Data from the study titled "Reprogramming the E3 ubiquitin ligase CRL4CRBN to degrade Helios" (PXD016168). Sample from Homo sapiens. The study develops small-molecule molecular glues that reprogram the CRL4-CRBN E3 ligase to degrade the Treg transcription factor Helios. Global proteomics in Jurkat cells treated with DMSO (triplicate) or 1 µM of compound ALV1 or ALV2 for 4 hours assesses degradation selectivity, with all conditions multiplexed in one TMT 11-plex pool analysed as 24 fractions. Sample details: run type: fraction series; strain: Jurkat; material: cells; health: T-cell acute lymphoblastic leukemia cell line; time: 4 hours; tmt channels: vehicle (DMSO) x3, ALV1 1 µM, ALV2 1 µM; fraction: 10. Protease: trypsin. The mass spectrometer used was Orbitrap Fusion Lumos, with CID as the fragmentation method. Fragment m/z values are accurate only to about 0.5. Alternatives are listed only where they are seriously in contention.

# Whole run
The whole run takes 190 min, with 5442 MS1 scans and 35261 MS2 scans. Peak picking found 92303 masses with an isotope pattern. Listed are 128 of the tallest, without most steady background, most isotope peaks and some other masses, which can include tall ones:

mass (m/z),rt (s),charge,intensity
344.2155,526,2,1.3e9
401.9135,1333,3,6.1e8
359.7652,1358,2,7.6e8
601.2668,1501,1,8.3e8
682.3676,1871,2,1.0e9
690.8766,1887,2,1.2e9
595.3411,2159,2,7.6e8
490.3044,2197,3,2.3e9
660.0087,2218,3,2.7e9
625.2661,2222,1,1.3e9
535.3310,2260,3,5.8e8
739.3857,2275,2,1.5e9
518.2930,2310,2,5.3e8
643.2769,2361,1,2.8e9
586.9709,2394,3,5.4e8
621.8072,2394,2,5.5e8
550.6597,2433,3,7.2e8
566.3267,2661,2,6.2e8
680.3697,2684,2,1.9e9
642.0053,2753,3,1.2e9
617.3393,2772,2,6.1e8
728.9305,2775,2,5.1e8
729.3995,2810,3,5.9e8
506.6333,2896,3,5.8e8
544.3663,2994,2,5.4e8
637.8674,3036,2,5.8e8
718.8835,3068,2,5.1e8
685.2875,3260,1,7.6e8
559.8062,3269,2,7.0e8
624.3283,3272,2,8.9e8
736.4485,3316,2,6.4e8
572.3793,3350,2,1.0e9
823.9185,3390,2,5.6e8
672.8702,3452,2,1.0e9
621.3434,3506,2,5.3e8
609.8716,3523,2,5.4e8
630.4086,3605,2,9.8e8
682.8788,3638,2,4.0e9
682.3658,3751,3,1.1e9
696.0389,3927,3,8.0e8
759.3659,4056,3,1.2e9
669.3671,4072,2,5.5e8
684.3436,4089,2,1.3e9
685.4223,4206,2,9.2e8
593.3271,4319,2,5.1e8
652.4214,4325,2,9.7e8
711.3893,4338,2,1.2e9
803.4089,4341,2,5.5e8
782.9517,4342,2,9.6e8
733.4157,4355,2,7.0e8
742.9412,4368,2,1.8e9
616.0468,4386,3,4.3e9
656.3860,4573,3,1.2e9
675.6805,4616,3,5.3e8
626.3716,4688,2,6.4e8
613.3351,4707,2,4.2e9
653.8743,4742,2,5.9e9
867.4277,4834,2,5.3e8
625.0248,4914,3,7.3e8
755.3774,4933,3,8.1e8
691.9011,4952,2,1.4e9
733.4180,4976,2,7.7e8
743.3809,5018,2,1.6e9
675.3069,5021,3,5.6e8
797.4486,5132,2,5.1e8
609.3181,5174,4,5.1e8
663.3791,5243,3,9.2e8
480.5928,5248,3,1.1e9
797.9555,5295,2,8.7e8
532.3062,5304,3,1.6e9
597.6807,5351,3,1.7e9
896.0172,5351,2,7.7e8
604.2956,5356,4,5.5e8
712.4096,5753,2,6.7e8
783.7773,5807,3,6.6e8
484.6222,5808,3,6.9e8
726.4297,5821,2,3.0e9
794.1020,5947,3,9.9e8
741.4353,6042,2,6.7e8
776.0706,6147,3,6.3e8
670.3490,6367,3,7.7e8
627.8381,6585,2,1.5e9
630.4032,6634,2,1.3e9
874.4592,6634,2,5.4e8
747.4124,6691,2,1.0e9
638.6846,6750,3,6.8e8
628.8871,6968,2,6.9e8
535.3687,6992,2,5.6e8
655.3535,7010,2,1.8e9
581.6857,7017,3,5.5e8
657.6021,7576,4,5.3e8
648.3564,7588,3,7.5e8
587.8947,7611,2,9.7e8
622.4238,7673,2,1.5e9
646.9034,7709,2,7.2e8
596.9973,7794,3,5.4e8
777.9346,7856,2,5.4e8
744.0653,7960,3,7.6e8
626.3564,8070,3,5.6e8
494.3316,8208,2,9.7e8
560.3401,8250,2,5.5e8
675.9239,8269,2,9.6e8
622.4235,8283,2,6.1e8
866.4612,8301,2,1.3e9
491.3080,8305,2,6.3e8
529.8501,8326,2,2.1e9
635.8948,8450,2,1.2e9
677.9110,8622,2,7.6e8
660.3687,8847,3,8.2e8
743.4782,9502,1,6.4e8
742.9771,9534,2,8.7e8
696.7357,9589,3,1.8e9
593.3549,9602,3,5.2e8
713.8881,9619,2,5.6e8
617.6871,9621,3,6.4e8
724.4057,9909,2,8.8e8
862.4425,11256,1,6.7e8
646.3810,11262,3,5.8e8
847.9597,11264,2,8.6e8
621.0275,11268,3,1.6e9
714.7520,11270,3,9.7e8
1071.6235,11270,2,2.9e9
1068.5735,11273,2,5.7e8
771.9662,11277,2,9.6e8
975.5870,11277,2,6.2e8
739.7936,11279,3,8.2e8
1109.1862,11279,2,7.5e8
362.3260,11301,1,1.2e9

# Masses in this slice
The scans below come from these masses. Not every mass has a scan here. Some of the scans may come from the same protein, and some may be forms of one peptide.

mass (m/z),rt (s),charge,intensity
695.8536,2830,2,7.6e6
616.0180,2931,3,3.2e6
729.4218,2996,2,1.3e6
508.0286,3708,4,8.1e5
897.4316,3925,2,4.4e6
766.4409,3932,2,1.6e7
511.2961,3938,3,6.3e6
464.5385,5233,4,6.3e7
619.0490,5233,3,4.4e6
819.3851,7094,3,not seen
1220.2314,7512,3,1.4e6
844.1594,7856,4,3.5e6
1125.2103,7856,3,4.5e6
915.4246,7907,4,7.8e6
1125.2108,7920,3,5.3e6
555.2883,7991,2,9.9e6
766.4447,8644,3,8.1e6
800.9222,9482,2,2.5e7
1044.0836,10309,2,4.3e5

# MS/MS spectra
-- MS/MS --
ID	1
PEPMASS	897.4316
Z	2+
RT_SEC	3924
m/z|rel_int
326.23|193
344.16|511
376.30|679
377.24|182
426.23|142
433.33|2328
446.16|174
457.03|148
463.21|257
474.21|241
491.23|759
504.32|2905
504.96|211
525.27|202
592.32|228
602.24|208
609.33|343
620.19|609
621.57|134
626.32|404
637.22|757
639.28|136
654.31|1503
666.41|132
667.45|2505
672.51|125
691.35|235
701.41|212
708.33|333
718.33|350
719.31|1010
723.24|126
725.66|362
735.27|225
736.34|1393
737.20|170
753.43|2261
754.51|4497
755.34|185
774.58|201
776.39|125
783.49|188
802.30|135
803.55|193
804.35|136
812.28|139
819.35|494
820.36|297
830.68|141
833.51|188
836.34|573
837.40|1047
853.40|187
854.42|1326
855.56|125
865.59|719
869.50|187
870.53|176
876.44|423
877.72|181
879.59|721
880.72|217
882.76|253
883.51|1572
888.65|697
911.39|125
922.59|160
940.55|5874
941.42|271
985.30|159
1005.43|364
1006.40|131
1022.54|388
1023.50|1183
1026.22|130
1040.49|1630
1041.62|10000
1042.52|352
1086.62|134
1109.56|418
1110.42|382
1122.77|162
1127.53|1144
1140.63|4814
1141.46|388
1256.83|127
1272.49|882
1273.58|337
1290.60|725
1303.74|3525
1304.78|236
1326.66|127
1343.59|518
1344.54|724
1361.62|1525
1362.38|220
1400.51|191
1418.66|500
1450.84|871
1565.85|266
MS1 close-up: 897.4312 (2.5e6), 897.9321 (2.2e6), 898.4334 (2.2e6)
ID: NNDFYVTGESYAGK[TMT6plex]
Est. probability: 99%
Competing matches: nothing close
Source protein: Probable serine carboxypeptidase CPVL (CPVL, Q9H3G5)
Fragment matches: 1041.62: y8, 940.55: y7, 1140.63: y9, 754.51: y5, 1303.74: y10, 504.32: y3, 667.45: y4, 433.33: y2, 753.43: b6, 1040.49: b9, 883.51: y6, 1361.62: b12, 654.31: b5, 736.34: b6-NH3, 854.42: b7, 1023.50: b9-NH3, 1127.53: b10, 837.40: b7-NH3, 1272.49: b11-H2O, 1450.84: y11, 491.23: b4, 637.22: b5-NH3, 1290.60: b11, 1344.54: b12-NH3, 865.59: y6-H2O, 888.65: precursor-H2O++, 376.30: y1, 836.34: b7-H2O, 1343.59: b12-H2O, 344.16: b3, 1418.66: b13, 1109.56: b10-H2O, 626.32: a5, 1141.46: y9 isotope, 1022.54: b9-H2O, 1042.52: y8 isotope, 941.42: y7 isotope, 1565.85: y12, 463.21: a4, 474.21: b4-NH3, 1304.78: y10 isotope, 735.27: b6-H2O, 755.34: y5 isotope, 377.24: y1 isotope, 737.20: b6-NH3 isotope, 855.56: b7 isotope

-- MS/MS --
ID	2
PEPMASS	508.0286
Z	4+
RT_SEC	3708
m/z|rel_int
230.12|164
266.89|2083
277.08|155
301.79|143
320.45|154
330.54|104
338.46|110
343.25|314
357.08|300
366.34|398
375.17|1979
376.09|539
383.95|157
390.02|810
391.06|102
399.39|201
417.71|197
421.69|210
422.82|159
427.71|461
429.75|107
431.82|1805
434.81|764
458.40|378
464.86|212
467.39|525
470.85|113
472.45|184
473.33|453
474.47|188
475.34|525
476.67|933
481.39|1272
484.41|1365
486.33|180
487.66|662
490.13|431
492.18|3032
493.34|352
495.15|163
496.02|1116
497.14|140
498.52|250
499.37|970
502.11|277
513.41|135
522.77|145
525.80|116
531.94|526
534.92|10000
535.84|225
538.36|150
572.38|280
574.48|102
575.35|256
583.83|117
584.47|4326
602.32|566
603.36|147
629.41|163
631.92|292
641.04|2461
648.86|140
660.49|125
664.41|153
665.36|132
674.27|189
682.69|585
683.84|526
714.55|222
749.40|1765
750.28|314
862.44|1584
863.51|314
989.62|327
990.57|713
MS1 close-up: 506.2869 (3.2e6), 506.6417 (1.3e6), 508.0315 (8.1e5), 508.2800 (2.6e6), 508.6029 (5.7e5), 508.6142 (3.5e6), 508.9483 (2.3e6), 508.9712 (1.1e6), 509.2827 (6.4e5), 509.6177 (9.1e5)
ID: [TMT6plex]-ENEM[Oxidation]LVTVAHFHK[TMT6plex]
Est. probability: 99%
Competing matches: nothing close
Source protein: Ubiquitin carboxyl-terminal hydrolase 7 (USP7, Q93009)
Fragment matches: 534.92: y7++, 584.47: y8++, 641.04: y9++, 375.17: b4++, 431.82: b5++, 749.40: b4, 862.44: b5, 484.41: y6++, 481.39: b6++, 476.67: y10+++, 390.02: y8+++, 434.81: y5++, 602.32: b3, 531.94: b7++, 473.33: b2, 750.28: b4 isotope, 863.51: b5 isotope, 714.55: y10++, 399.39: y4++, 474.47: b2 isotope, 603.36: b3 isotope

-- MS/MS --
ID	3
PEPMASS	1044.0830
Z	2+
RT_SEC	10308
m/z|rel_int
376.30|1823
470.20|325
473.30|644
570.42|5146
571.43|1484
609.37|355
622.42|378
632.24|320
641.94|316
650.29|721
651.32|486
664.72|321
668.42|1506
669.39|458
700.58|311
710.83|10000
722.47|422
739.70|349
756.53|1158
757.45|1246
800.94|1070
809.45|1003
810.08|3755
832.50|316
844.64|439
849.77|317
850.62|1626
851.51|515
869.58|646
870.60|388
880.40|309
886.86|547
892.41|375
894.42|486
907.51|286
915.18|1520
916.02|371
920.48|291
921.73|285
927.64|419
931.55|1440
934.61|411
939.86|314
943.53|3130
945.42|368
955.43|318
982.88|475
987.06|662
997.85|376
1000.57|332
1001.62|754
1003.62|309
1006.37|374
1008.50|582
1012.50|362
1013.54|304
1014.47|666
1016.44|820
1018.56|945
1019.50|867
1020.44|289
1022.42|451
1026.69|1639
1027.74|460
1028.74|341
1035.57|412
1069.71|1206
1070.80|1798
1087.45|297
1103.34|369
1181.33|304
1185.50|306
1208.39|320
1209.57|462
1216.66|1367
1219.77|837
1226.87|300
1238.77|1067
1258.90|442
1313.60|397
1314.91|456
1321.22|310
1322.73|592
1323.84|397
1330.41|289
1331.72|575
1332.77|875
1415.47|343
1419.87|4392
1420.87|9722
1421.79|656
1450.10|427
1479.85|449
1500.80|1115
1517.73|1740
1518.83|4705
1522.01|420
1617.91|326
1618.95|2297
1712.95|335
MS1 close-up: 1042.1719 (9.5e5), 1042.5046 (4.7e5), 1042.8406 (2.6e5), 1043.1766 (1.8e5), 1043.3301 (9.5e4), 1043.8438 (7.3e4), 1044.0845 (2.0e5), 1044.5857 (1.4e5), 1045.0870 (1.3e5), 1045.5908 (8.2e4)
ID: DSGPLPTPPGVSLLGEPPK[TMT6plex]
Est. probability: 99%
Competing matches: nothing close
Source protein: Isoform 2 of Ribonucleoprotein PTB-binding 1 (RAVER1, Q8IY67-2)
Fragment matches: 710.83: y12++, 570.42: y3, 1419.87: y12, 943.53: y17++, 376.30: y1, 1517.73: b16, 668.42: b7, 571.43: y3 isotope, 1069.71: y8, 756.53: y5, 1500.80: b16-NH3, 809.45: y14++, 1018.56: b11, 650.29: b7-H2O, 869.58: y6, 473.30: y2, 1322.73: y11, 1331.72: b14, 669.39: b7 isotope, 1323.84: y11 isotope, 870.60: y6 isotope, 1712.95: y15-H2O, 1000.57: b11-H2O, 1617.91: y14, 470.20: b5

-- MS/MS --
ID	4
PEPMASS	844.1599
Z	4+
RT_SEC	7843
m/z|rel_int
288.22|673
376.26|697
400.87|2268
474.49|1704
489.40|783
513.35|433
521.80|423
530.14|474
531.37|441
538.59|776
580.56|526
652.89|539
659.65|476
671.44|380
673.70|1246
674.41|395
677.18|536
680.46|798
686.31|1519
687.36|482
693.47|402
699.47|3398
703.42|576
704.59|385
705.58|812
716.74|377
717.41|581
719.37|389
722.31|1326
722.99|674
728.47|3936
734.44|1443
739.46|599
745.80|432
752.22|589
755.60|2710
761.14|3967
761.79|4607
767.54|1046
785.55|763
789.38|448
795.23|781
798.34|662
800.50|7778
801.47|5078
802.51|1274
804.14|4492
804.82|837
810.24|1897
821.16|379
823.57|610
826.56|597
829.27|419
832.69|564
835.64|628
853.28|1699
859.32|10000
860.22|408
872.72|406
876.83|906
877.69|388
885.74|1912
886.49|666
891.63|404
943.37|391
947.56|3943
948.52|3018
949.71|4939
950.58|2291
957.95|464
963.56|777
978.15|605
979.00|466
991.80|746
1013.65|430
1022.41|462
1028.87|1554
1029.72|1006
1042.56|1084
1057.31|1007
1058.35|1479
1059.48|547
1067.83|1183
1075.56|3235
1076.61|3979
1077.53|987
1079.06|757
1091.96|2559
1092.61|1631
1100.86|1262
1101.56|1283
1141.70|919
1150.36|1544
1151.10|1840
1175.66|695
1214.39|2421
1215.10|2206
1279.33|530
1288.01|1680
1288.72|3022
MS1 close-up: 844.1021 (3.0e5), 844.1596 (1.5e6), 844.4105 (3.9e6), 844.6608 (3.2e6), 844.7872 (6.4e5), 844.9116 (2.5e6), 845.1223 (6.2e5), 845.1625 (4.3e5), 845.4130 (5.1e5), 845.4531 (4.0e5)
ID: [TMT6plex]-TFSGSLSHLGESSSYQGTGSVQFPGDQDLR
Est. probability: 99%
Competing matches: nothing close
Source protein: Cyclin-dependent kinase 12 (CDK12, Q9NYV4)
Fragment matches: 800.50: y7, 801.47: y7 isotope, 949.71: b16++, 804.14: b14++, 947.56: y8, 1075.56: y9, 948.52: y8 isotope, 1214.39: b22++, 400.87: y7++, 885.74: b15++, 474.49: y8++, 1288.01: b23++, 1028.87: b18++, 1150.36: b21++, 686.31: y6-NH3, 1100.86: b20++, 673.70: b11++, 1057.31: b19++, 288.22: y2, 978.15: b17++, 703.42: y6, 687.36: y6-NH3 isotope, 513.35: y4-H2O, 891.63: b7-H2O

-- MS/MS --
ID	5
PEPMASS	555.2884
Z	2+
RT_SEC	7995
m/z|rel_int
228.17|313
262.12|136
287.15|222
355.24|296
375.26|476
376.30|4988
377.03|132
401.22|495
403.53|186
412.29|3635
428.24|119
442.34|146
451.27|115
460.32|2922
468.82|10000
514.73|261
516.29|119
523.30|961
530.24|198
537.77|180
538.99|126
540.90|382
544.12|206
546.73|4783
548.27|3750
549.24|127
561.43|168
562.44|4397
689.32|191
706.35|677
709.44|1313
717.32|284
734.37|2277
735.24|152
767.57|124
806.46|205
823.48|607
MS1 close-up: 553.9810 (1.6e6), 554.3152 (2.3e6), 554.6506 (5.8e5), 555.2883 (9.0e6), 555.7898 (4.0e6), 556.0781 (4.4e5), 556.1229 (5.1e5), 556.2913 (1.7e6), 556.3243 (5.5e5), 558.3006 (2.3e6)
ID: [Acetyl]-MVGAM[Oxidation]WK[TMT6plex]
Est. probability: 70%
Competing matches: nothing close
Source protein: Probable serine carboxypeptidase CPVL (CPVL, Q9H3G5), if the peptide is right
Fragment matches: 468.82: y6++, 376.30: y1, 546.73: precursor-H2O++, 562.44: y2, 548.27: b5, 734.37: b6, 709.44: y3, 706.35: a6, 401.22: b4, 717.32: b6-NH3, 735.24: b6 isotope, 549.24: b5 isotope

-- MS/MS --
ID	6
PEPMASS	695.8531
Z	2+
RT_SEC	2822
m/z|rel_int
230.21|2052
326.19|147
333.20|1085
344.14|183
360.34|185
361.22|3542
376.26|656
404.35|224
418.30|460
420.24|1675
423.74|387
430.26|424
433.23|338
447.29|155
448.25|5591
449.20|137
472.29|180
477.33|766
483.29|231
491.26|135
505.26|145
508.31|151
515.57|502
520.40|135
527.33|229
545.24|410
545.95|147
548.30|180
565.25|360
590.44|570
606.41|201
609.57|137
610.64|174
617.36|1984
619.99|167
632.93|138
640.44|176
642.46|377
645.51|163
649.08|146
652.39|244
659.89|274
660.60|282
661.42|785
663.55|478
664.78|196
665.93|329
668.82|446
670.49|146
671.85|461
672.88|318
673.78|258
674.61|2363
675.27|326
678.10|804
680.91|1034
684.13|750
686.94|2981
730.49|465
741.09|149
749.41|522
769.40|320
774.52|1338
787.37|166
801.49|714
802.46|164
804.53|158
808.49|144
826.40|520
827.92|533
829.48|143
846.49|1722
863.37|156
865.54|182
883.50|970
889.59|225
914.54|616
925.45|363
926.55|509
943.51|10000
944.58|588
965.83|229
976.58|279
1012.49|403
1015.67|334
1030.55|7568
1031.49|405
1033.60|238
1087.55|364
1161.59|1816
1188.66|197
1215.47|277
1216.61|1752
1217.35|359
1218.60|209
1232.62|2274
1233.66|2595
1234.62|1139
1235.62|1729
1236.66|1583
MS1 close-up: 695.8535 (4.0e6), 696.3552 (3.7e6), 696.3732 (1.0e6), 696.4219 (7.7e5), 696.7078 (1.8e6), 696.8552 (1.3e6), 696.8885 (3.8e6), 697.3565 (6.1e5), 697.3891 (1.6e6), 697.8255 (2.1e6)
ID: [TMT6plex]-MSPPPSGFGER
Est. probability: 99%
Competing matches: nothing close
Source protein: Isoform 2 of Ribonucleoprotein PTB-binding 1 (RAVER1, Q8IY67-2)
Fragment matches: 943.51: y9, 1030.55: y10, 448.25: b2, 361.22: y3 or b1, 686.94: precursor-H2O++, 1216.61: b10, 846.49: y8, 420.24: a2, 333.20: a1, 883.50: b7, 944.58: y9 isotope, 749.41: y7, 826.40: b6, 926.55: y9-NH3, 430.26: b2-H2O, 545.24: b3, 1031.49: y10 isotope, 423.74: y8++, 642.46: b4, 1087.55: b9, 925.45: y9-H2O, 565.25: y5, 652.39: y6, 527.33: b3-H2O, 508.31: y4, 449.20: b2 isotope

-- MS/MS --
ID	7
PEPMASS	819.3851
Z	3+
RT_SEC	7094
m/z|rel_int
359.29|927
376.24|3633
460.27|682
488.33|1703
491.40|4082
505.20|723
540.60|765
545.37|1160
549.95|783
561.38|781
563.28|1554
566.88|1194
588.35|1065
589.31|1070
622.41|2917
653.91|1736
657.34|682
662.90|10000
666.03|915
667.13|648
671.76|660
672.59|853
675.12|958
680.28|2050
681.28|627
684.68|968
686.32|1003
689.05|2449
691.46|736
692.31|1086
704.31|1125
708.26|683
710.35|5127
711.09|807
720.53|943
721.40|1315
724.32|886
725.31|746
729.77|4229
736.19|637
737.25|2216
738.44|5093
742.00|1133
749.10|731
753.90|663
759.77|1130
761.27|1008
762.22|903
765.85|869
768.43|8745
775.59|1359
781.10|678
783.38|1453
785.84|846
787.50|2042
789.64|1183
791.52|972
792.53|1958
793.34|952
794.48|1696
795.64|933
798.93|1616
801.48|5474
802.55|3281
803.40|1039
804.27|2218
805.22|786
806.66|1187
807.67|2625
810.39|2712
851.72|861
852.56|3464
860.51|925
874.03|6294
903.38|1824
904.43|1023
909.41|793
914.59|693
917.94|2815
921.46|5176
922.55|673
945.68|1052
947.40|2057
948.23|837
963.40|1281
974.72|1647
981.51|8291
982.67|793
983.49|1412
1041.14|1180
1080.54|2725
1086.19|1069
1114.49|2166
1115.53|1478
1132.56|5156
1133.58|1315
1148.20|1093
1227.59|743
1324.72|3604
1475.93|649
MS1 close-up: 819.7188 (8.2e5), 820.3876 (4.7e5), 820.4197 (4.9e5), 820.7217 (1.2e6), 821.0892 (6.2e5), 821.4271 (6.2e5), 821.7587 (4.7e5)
ID: ERYNFPNPNPFVEDDMDK[TMT6plex]
Est. probability: 99%
Competing matches: nothing close
Source protein: Eukaryotic translation initiation factor 3 subunit D (EIF3D, O15371)
Fragment matches: 662.90: y9++, 768.43: y11++, 981.51: y6, 874.03: y13++, 921.46: b7, 1132.56: b9, 710.35: b5, 738.44: b12++, 491.40: y2, 376.24: y1, 1324.72: y9, 852.56: y5, 622.41: y3, 917.94: b15++, 1080.54: y7, 689.05: b11++, 563.28: b4, 983.49: b16++, 1133.58: b9 isotope, 566.88: b9++, 1041.14: b17++, 1086.19: y16++, 359.29: y1-NH3, 860.51: b14++, 982.67: y6 isotope, 1227.59: y8, 922.55: b7 isotope, 1475.93: b12

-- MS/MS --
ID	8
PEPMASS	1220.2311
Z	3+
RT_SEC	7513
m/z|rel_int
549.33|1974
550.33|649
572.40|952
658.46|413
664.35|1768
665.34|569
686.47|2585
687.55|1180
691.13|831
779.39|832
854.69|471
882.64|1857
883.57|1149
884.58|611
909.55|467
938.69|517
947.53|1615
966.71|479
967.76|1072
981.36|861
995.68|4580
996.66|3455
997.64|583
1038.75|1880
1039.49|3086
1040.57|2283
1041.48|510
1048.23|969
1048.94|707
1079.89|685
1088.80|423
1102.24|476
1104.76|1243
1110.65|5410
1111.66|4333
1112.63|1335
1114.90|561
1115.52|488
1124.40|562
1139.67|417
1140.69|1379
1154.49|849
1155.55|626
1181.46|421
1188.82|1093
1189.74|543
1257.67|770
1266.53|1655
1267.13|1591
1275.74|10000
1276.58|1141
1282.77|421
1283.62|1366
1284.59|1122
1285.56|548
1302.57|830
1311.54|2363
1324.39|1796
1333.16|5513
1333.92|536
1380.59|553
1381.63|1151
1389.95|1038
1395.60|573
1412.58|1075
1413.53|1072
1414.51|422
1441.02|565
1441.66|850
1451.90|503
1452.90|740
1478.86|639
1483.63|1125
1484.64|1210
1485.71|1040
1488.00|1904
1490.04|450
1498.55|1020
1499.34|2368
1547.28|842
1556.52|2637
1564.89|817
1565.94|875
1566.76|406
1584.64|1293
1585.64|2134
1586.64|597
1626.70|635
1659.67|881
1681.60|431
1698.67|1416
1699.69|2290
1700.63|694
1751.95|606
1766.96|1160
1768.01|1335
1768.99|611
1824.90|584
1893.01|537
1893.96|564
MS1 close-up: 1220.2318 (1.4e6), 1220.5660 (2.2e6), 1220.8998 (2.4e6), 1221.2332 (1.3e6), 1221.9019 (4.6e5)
ID: [TMT6plex]-ITQNPVIN[Deamidated]GNVALSDGHNTAEEDMEDDTSWR
Est. probability: 85%
Competing matches: [TMT6plex]-ITQNPVINGN[Deamidated]VALSDGHNTAEEDMEDDTSWR, probability 5%
Source protein: Ubiquitin carboxyl-terminal hydrolase 7 (USP7, Q93009)
Fragment matches (first sequence): 1110.65: b8, 995.68: b7, 1111.66: b8 isotope, 996.66: b7 isotope, 1039.49: y8, 686.47: b4, 1040.57: y8 isotope, 549.33: y4, 882.64: b6, 664.35: y5, 1698.67: y14, 1283.62: y10, 1768.01: b15 isotope, 1584.64: y13, 1104.76: y19++, 1484.64: y12 isotope, 687.55: b4 isotope, 1766.96: b15, 883.57: b6 isotope, 1483.63: y12, 1284.59: y10 isotope, 1188.82: b21++, 1412.58: y11, 1413.53: y11 isotope, 1498.55: b26++, 1048.23: y18++, 572.40: b3, 1565.94: b13 isotope, 981.36: b17++, 1154.49: y9, 779.39: y6, 691.13: b11++, 1564.89: b13, 550.33: y4 isotope, 1155.55: y9 isotope, 1395.60: y11-NH3, 665.34: y5 isotope, 1451.90: b12, 909.55: y15-H2O++, 1681.60: y14-NH3, 1088.80: b19++, 1139.67: a9, 658.46: a4

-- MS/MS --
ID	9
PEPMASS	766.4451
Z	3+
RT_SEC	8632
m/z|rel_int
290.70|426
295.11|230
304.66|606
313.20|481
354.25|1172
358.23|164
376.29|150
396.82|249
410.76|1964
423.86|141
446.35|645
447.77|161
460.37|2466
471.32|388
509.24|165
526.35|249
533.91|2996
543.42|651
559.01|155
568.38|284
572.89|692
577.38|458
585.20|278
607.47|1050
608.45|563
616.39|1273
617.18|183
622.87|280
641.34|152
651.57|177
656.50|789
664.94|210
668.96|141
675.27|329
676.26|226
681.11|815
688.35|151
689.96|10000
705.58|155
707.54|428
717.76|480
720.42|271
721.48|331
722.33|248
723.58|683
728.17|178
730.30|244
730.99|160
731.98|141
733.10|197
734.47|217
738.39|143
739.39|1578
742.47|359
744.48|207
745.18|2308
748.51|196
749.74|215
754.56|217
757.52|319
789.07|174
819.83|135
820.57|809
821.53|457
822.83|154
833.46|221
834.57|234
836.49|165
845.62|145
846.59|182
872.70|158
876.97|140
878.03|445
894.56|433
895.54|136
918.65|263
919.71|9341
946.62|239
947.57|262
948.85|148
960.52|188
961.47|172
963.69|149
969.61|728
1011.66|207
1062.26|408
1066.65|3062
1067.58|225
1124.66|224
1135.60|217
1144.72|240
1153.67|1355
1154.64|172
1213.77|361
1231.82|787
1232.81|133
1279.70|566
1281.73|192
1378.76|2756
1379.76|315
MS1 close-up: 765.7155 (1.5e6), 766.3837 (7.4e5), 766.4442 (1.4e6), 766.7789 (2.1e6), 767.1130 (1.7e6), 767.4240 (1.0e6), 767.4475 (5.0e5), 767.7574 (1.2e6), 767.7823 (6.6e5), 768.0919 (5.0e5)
ID: [TMT6plex]-QLHVLVPQSPPTDLPGLTR
Est. probability: 99%
Competing matches: nothing close
Source protein: Mediator of RNA polymerase II transcription subunit 26 (MED26, O95402)
Fragment matches: 689.96: y13++, 919.71: b6, 1066.65: y10, 533.91: y10++, 1378.76: y13, 460.37: b6++, 410.76: b5++, 739.39: y14++, 1153.67: y11, 616.39: b9++, 354.25: b4++, 607.47: b9-H2O++, 681.11: y13-H2O++, 820.57: b5, 656.50: y6, 1231.82: b9, 969.61: y9, 572.89: b8++, 543.42: y5, 446.35: y4, 577.38: y11++, 878.03: b14++, 707.54: b4, 1062.26: b18++, 471.32: b2, 1213.77: b9-H2O, 1379.76: y13 isotope, 526.35: y5-NH3, 1144.72: b8, 1067.58: y10 isotope, 664.94: b10++, 1011.66: b17++, 1281.73: y12, 1154.64: y11 isotope, 1232.81: b9 isotope

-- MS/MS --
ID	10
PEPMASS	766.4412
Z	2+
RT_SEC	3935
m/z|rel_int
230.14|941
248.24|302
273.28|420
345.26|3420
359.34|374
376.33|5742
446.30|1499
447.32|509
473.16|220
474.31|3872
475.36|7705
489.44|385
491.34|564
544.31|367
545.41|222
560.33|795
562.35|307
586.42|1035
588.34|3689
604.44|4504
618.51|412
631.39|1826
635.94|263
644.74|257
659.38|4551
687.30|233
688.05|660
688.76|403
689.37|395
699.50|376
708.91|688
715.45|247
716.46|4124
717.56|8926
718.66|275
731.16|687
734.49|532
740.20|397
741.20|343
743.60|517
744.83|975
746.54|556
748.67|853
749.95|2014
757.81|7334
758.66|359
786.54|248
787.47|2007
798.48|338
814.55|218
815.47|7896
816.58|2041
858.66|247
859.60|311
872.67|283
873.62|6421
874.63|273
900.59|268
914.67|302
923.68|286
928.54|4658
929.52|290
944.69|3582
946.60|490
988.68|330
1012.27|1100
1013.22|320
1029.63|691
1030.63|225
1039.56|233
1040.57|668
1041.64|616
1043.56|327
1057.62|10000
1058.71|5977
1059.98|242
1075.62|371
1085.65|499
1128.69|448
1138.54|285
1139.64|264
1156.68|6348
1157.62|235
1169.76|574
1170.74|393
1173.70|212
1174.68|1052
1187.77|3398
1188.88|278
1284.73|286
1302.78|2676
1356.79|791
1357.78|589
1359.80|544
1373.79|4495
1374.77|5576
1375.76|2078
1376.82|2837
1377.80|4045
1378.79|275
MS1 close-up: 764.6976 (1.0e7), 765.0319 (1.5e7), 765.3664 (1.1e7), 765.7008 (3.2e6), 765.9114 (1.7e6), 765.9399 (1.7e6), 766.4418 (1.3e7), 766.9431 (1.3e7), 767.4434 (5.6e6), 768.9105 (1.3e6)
ID: [TMT6plex]-DENAGVLEVK[TMT6plex]
Est. probability: 99%
Competing matches: nothing close
Source protein: Box C/D snoRNA protein 1 (ZNHIT6, Q9NWK9)
Fragment matches: 1057.62: b8, 717.56: y4, 815.47: b6, 475.36: y2, 757.81: precursor-H2O++, 873.62: y6, 1156.68: b9, 1058.71: y8, 376.33: y1, 928.54: b7, 659.38: b4, 604.44: y3, 716.46: b5, 474.31: b2, 588.34: b3, 944.69: y7, 345.26: b1, 1187.77: y9, 816.58: y5, 787.47: a6, 631.39: a4, 446.30: a2, 586.42: y3-H2O, 560.33: a3, 1029.63: a8, 1040.57: b8-NH3, 1169.76: y9-H2O, 1128.69: a9, 359.34: y1-NH3, 798.48: b6-NH3, 929.52: b7 isotope, 1188.88: y9 isotope, 718.66: y4 isotope, 874.63: y6 isotope, 900.59: a7, 1157.62: b9 isotope, 1039.56: b8-H2O

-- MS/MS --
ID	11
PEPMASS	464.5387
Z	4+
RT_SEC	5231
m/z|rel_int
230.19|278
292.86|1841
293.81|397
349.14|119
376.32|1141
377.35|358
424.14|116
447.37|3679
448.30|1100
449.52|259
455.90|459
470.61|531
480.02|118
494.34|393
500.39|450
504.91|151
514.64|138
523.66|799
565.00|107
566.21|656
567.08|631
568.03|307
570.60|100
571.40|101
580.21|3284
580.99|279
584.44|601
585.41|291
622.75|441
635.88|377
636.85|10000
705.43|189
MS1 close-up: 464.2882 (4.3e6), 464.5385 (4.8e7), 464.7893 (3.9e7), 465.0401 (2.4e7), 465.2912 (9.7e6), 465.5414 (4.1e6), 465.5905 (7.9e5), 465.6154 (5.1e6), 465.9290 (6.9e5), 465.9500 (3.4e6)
ID: [TMT6plex]-LSRPFQSIIHAK[TMT6plex]
Est. probability: 99%
Competing matches: nothing close
Source protein: Mitogen-activated protein kinase 14 (MAPK14, Q16539)
Fragment matches: 636.85: b9++, 447.37: y2, 580.21: b8++, 292.86: y3++, 376.32: y1, 448.30: y2 isotope, 584.44: y3, 377.35: y1 isotope, 585.41: y3 isotope

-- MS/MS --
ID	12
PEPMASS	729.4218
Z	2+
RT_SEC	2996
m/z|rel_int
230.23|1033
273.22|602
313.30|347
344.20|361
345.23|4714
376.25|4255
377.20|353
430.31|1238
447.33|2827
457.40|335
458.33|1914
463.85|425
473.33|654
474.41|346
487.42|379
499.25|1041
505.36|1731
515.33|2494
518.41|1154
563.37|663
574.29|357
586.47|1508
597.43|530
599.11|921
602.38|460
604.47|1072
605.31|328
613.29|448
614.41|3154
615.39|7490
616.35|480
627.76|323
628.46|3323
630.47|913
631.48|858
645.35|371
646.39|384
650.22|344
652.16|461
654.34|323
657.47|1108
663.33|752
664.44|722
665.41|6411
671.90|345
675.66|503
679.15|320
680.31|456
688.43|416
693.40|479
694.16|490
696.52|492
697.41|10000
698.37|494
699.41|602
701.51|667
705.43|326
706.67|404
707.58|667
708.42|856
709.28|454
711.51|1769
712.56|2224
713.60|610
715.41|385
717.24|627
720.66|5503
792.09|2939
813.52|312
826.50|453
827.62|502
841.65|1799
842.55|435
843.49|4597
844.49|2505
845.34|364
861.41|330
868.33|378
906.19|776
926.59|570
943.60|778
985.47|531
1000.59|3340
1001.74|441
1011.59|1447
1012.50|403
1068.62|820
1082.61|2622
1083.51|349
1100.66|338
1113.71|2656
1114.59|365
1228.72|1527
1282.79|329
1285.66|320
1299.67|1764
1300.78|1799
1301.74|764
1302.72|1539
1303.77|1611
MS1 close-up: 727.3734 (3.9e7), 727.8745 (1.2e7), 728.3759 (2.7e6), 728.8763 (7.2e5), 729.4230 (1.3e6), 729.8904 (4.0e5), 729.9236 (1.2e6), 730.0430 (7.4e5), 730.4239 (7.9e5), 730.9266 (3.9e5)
ID: [TMT6plex]-N[Deamidated]IGVDNPAAK[TMT6plex]
Est. probability: 99%
Competing matches: nothing close
Source protein: T-complex protein 1 subunit beta (CCT2, P78371)
Fragment matches: 615.39: y4, 720.66: precursor-H2O++, 345.23: b1, 843.49: b6, 376.25: y1, 1000.59: y8, 614.41: b4, 447.33: y2, 1113.71: y9, 1082.61: b9, 844.49: y6, 515.33: b3, 458.33: b2, 586.47: a4, 1011.59: b8, 430.31: a2 or y2-NH3, 518.41: y3, 943.60: y7, 926.59: y7-NH3, 616.35: y4 isotope, 1001.74: y8 isotope, 1012.50: b8 isotope, 487.42: a3, 1114.59: y9 isotope, 845.34: y6 isotope, 377.20: y1 isotope, 1083.51: b9 isotope

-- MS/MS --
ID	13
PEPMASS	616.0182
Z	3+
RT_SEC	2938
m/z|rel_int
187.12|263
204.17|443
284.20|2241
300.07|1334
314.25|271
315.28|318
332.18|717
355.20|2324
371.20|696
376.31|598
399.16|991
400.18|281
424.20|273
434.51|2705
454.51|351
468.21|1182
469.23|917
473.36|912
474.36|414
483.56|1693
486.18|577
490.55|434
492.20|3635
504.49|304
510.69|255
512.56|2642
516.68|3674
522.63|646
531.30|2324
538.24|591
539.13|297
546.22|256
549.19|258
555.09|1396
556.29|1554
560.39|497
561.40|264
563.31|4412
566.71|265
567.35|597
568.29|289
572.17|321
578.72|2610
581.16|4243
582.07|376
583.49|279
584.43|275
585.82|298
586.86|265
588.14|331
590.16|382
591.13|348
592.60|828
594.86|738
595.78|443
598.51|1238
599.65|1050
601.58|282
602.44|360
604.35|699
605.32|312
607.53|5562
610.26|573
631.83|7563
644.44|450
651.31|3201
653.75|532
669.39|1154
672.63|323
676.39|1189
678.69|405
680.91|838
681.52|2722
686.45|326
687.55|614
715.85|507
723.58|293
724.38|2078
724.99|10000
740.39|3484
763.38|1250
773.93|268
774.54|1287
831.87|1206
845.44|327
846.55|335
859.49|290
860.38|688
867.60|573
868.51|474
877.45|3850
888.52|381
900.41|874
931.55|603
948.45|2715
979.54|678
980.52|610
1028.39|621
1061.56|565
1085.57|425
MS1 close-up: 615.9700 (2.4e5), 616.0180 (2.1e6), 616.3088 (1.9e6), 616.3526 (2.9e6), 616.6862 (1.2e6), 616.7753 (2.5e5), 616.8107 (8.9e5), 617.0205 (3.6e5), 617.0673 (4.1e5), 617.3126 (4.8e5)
ID: [Acetyl]-AADVSVTHRPPLSPK[TMT6plex]
Est. probability: 99%
Competing matches: nothing close
Source protein: Isoform 2 of Ribonucleoprotein PTB-binding 1 (RAVER1, Q8IY67-2) (or a close relative)
Fragment matches: 631.83: y9++, 581.16: y8++, 516.68: y12+++, 434.51: y6++, 512.56: y7++, 724.38: y11++, 483.56: y11+++, 300.07: b3, 831.87: y13++, 468.21: b5-H2O, 399.16: b4, 473.36: y2, 680.91: y10++, 979.54: b9, 376.31: y1, 486.18: b5, 867.60: y6, 560.39: y3, 686.45: b7, 400.18: b4 isotope

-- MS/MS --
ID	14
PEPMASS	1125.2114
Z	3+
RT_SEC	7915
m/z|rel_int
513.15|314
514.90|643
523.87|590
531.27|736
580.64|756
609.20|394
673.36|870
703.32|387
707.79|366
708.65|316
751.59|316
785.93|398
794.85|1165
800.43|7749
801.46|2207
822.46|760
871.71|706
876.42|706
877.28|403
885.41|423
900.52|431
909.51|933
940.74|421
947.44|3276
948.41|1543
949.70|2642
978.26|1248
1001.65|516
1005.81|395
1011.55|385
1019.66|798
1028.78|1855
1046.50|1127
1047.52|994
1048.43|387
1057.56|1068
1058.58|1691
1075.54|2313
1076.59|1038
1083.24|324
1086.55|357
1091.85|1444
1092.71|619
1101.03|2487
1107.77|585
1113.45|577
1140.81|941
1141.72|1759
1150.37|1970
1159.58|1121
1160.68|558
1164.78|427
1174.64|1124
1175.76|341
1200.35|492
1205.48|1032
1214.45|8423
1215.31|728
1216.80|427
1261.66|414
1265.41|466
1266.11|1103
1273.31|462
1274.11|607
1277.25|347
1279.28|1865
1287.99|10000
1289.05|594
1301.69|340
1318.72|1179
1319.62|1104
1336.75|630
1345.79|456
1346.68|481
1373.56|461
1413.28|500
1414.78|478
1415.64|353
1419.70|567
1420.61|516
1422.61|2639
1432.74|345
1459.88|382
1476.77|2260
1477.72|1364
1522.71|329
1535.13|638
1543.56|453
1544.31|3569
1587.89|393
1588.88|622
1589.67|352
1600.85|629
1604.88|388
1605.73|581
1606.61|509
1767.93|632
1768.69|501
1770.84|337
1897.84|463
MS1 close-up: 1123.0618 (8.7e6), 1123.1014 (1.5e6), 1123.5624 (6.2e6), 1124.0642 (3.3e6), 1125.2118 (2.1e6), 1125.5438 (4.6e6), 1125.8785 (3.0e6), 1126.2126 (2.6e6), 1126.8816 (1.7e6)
The same neutral mass as scan 4, in a different charge state. The peaks in common include scan 4's b18++, b21++, b22++, b23++, y6, y7, y8 and y9.
ID: [TMT6plex]-TFSGSLSHLGESSSYQGTGSVQFPGDQDLR
Est. probability: 99%
Competing matches: nothing close
Source protein: Cyclin-dependent kinase 12 (CDK12, Q9NYV4)
Fragment matches: 1287.99: b23++, 1214.45: b22++, 800.43: y7, 947.44: y8, 949.70: b16++, 1422.61: b26++, 1075.54: y9, 1476.77: y14, 801.46: y7 isotope, 1150.37: b21++, 1028.78: b18++, 1058.58: y9-NH3, 948.41: y8 isotope, 1477.72: y14 isotope, 978.26: b17++, 1318.72: y12, 1046.50: b8, 1174.64: y10, 1159.58: b9, 1319.62: y12 isotope, 1076.59: y9 isotope, 909.51: b7, 673.36: b11++, 822.46: b6, 531.27: y4, 1767.93: y16, 1588.88: b14-H2O, 523.87: b8++, 1419.70: y13, 1160.68: b9 isotope, 1420.61: y13 isotope, 1346.68: b11 isotope, 1414.78: b12-H2O, 1345.79: b11, 1164.78: y22++, 1216.80: b10, 885.41: b15++, 1261.66: y11, 1604.88: y15, 703.32: y6, 1415.64: b12-H2O isotope, 1432.74: b12, 1175.76: y10 isotope, 1301.69: y12-NH3

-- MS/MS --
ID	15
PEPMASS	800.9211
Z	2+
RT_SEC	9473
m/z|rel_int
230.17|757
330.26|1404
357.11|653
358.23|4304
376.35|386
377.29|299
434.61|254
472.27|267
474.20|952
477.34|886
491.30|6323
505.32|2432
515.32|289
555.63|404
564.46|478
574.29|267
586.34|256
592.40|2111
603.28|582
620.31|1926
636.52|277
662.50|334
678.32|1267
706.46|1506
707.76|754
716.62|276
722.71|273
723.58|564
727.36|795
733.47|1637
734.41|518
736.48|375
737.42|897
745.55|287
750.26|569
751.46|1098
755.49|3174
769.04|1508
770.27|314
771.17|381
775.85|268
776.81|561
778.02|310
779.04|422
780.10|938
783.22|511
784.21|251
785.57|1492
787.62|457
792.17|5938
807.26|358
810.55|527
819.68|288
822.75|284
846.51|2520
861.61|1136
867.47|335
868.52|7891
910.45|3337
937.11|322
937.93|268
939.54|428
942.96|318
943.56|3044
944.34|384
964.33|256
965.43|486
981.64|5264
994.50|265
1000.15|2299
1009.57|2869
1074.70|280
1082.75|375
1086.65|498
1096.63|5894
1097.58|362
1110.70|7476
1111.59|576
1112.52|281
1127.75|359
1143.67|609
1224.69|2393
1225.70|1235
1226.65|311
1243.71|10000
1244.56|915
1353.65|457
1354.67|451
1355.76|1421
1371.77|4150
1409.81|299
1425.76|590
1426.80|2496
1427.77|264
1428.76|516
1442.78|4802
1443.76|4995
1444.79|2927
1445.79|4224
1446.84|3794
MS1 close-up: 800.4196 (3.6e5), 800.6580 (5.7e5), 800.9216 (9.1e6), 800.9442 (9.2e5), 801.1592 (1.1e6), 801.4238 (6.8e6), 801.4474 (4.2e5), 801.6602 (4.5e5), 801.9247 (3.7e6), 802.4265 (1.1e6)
ID: [TMT6plex]-QFSYLIENMAR
Est. probability: 99%
Competing matches: nothing close
Source protein: Small ribosomal subunit protein uS2m (MRPS2, Q9Y399)
Fragment matches: 1243.71: y10, 868.52: b5, 1110.70: b7, 491.30: y4, 792.17: precursor-H2O++, 1096.63: y9, 981.64: b6, 358.23: b1, 755.49: b4, 1009.57: y8, 846.51: y7, 1426.80: b10, 505.32: b2, 1224.69: b8, 592.40: b3, 620.31: y5, 733.47: y6, 1355.76: b9, 330.26: a1, 474.20: y4-NH3, 1244.56: y10 isotope, 737.42: b4-H2O, 477.34: a2, 727.36: a4, 603.28: y5-NH3, 1111.59: b7 isotope, 734.41: y6 isotope, 564.46: a3, 1097.58: y9 isotope, 1409.81: b10-NH3, 377.29: y3, 574.29: b3-H2O, 1427.77: b10 isotope

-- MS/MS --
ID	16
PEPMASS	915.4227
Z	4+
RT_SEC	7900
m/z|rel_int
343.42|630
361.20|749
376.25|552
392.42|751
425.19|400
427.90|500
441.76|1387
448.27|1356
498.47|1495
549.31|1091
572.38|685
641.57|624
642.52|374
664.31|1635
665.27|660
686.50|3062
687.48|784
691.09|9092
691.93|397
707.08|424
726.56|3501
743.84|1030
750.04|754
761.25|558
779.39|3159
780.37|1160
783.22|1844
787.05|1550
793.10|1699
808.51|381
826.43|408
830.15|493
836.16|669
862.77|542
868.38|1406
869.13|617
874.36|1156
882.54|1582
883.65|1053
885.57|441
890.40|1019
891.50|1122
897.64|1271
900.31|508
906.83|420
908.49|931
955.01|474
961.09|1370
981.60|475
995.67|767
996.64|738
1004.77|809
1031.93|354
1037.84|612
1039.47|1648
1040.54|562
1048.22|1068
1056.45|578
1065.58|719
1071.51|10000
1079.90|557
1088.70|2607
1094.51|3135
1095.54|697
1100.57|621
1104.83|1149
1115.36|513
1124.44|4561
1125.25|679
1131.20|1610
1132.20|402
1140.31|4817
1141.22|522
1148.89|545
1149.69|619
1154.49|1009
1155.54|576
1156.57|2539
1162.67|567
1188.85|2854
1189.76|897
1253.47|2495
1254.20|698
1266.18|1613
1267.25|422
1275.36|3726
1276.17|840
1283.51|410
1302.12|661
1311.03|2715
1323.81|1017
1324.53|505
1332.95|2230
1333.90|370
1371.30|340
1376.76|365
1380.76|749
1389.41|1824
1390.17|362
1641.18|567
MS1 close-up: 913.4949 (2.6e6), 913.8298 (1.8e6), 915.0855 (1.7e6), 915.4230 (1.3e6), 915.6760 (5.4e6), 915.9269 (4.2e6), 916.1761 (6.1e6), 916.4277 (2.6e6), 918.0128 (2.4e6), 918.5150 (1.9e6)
The same neutral mass as scan 8, at another charge, but 6 min later. Recurring here: that scan's y4, y5, y6, y8, y9, y10, y18++ and y19++.
ID: [TMT6plex]-ITQNPVIN[Deamidated]GNVALSDGHNTAEEDMEDDTSWR
Est. probability: 75%
Competing matches: [TMT6plex]-ITQNPVINGN[Deamidated]VALSDGHNTAEEDMEDDTSWR, probability 20%
Source protein: Ubiquitin carboxyl-terminal hydrolase 7 (USP7, Q93009)
Fragment matches (first sequence): 691.09: b11++, 1140.31: y20++, 1124.44: b20++, 1275.36: y23++, 726.56: b12++, 779.39: y6, 686.50: b4, 1188.85: b21++, 1311.03: b23++, 1088.70: b19++, 1253.47: b22++, 1332.95: y24++, 783.22: b13++, 1389.41: y25++, 1039.47: y8, 664.31: y5, 1266.18: y23-H2O++, 1131.20: y20-H2O++, 882.54: b6, 498.47: b7++, 441.76: b6++, 448.27: y3, 780.37: y6 isotope, 1104.83: y19++, 549.31: y4, 1048.22: y18++, 883.65: b6 isotope, 890.40: y7-H2O, 1323.81: y24-H2O++, 1154.49: y9, 908.49: y7, 1004.77: y17++, 687.48: b4 isotope, 995.67: b7, 361.20: y2, 1380.76: b11, 572.38: b3, 665.27: y5 isotope, 343.42: b1, 1149.69: b9-H2O, 1155.54: y9 isotope, 1040.54: y8 isotope, 761.25: y6-H2O, 1283.51: y10

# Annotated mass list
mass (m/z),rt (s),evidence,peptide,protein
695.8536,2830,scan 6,[TMT6plex]-MSPPPSGFGER,RAVER1
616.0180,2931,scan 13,[Acetyl]-AADVSVTHRPPLSPK[TMT6plex],RAVER1 (or a close relative)
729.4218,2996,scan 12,[TMT6plex]-N[Deamidated]IGVDNPAAK[TMT6plex],CCT2
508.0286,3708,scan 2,[TMT6plex]-ENEM[Oxidation]LVTVAHFHK[TMT6plex],USP7
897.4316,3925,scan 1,NNDFYVTGESYAGK[TMT6plex],CPVL
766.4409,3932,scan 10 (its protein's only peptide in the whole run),[TMT6plex]-DENAGVLEVK[TMT6plex],ZNHIT6 (rests on one peptide)
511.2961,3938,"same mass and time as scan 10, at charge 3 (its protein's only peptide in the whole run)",[TMT6plex]-DENAGVLEVK[TMT6plex],ZNHIT6 (rests on one peptide)
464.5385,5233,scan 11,[TMT6plex]-LSRPFQSIIHAK[TMT6plex],MAPK14
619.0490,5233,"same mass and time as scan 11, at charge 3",[TMT6plex]-LSRPFQSIIHAK[TMT6plex],MAPK14
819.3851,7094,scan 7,ERYNFPNPNPFVEDDMDK[TMT6plex],EIF3D
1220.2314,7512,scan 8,[TMT6plex]-ITQNPVIN[Deamidated]GNVALSDGHNTAEEDMEDDTSWR (site uncertain),USP7
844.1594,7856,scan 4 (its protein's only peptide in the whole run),[TMT6plex]-TFSGSLSHLGESSSYQGTGSVQFPGDQDLR,CDK12 (rests on one peptide)
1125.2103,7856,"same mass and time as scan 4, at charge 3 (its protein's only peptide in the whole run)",[TMT6plex]-TFSGSLSHLGESSSYQGTGSVQFPGDQDLR,CDK12 (rests on one peptide)
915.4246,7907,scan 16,[TMT6plex]-ITQNPVIN[Deamidated]GNVALSDGHNTAEEDMEDDTSWR (site uncertain),USP7
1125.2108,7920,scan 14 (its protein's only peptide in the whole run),[TMT6plex]-TFSGSLSHLGESSSYQGTGSVQFPGDQDLR,CDK12 (rests on one peptide)
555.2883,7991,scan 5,[Acetyl]-MVGAM[Oxidation]WK[TMT6plex] (uncertain),"CPVL, if the peptide is right"
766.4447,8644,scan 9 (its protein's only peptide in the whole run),[TMT6plex]-QLHVLVPQSPPTDLPGLTR,MED26 (rests on one peptide)
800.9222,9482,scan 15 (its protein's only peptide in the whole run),[TMT6plex]-QFSYLIENMAR,MRPS2 (rests on one peptide)
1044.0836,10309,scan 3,DSGPLPTPPGVSLLGEPPK[TMT6plex],RAVER1

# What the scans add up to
- Scans 2, 8 and 16: 2 peptides of Ubiquitin carboxyl-terminal hydrolase 7 (USP7, Q93009). These scans cover residues 36-66 and 985-997 of its 1102 residues.
- Scans 3, 6 and 13: 3 peptides of Isoform 2 of Ribonucleoprotein PTB-binding 1 (RAVER1, Q8IY67-2). These scans cover residues 2-16, 482-500 and 616-626 of its 739 residues. 1 of the peptides could also come from a close relative.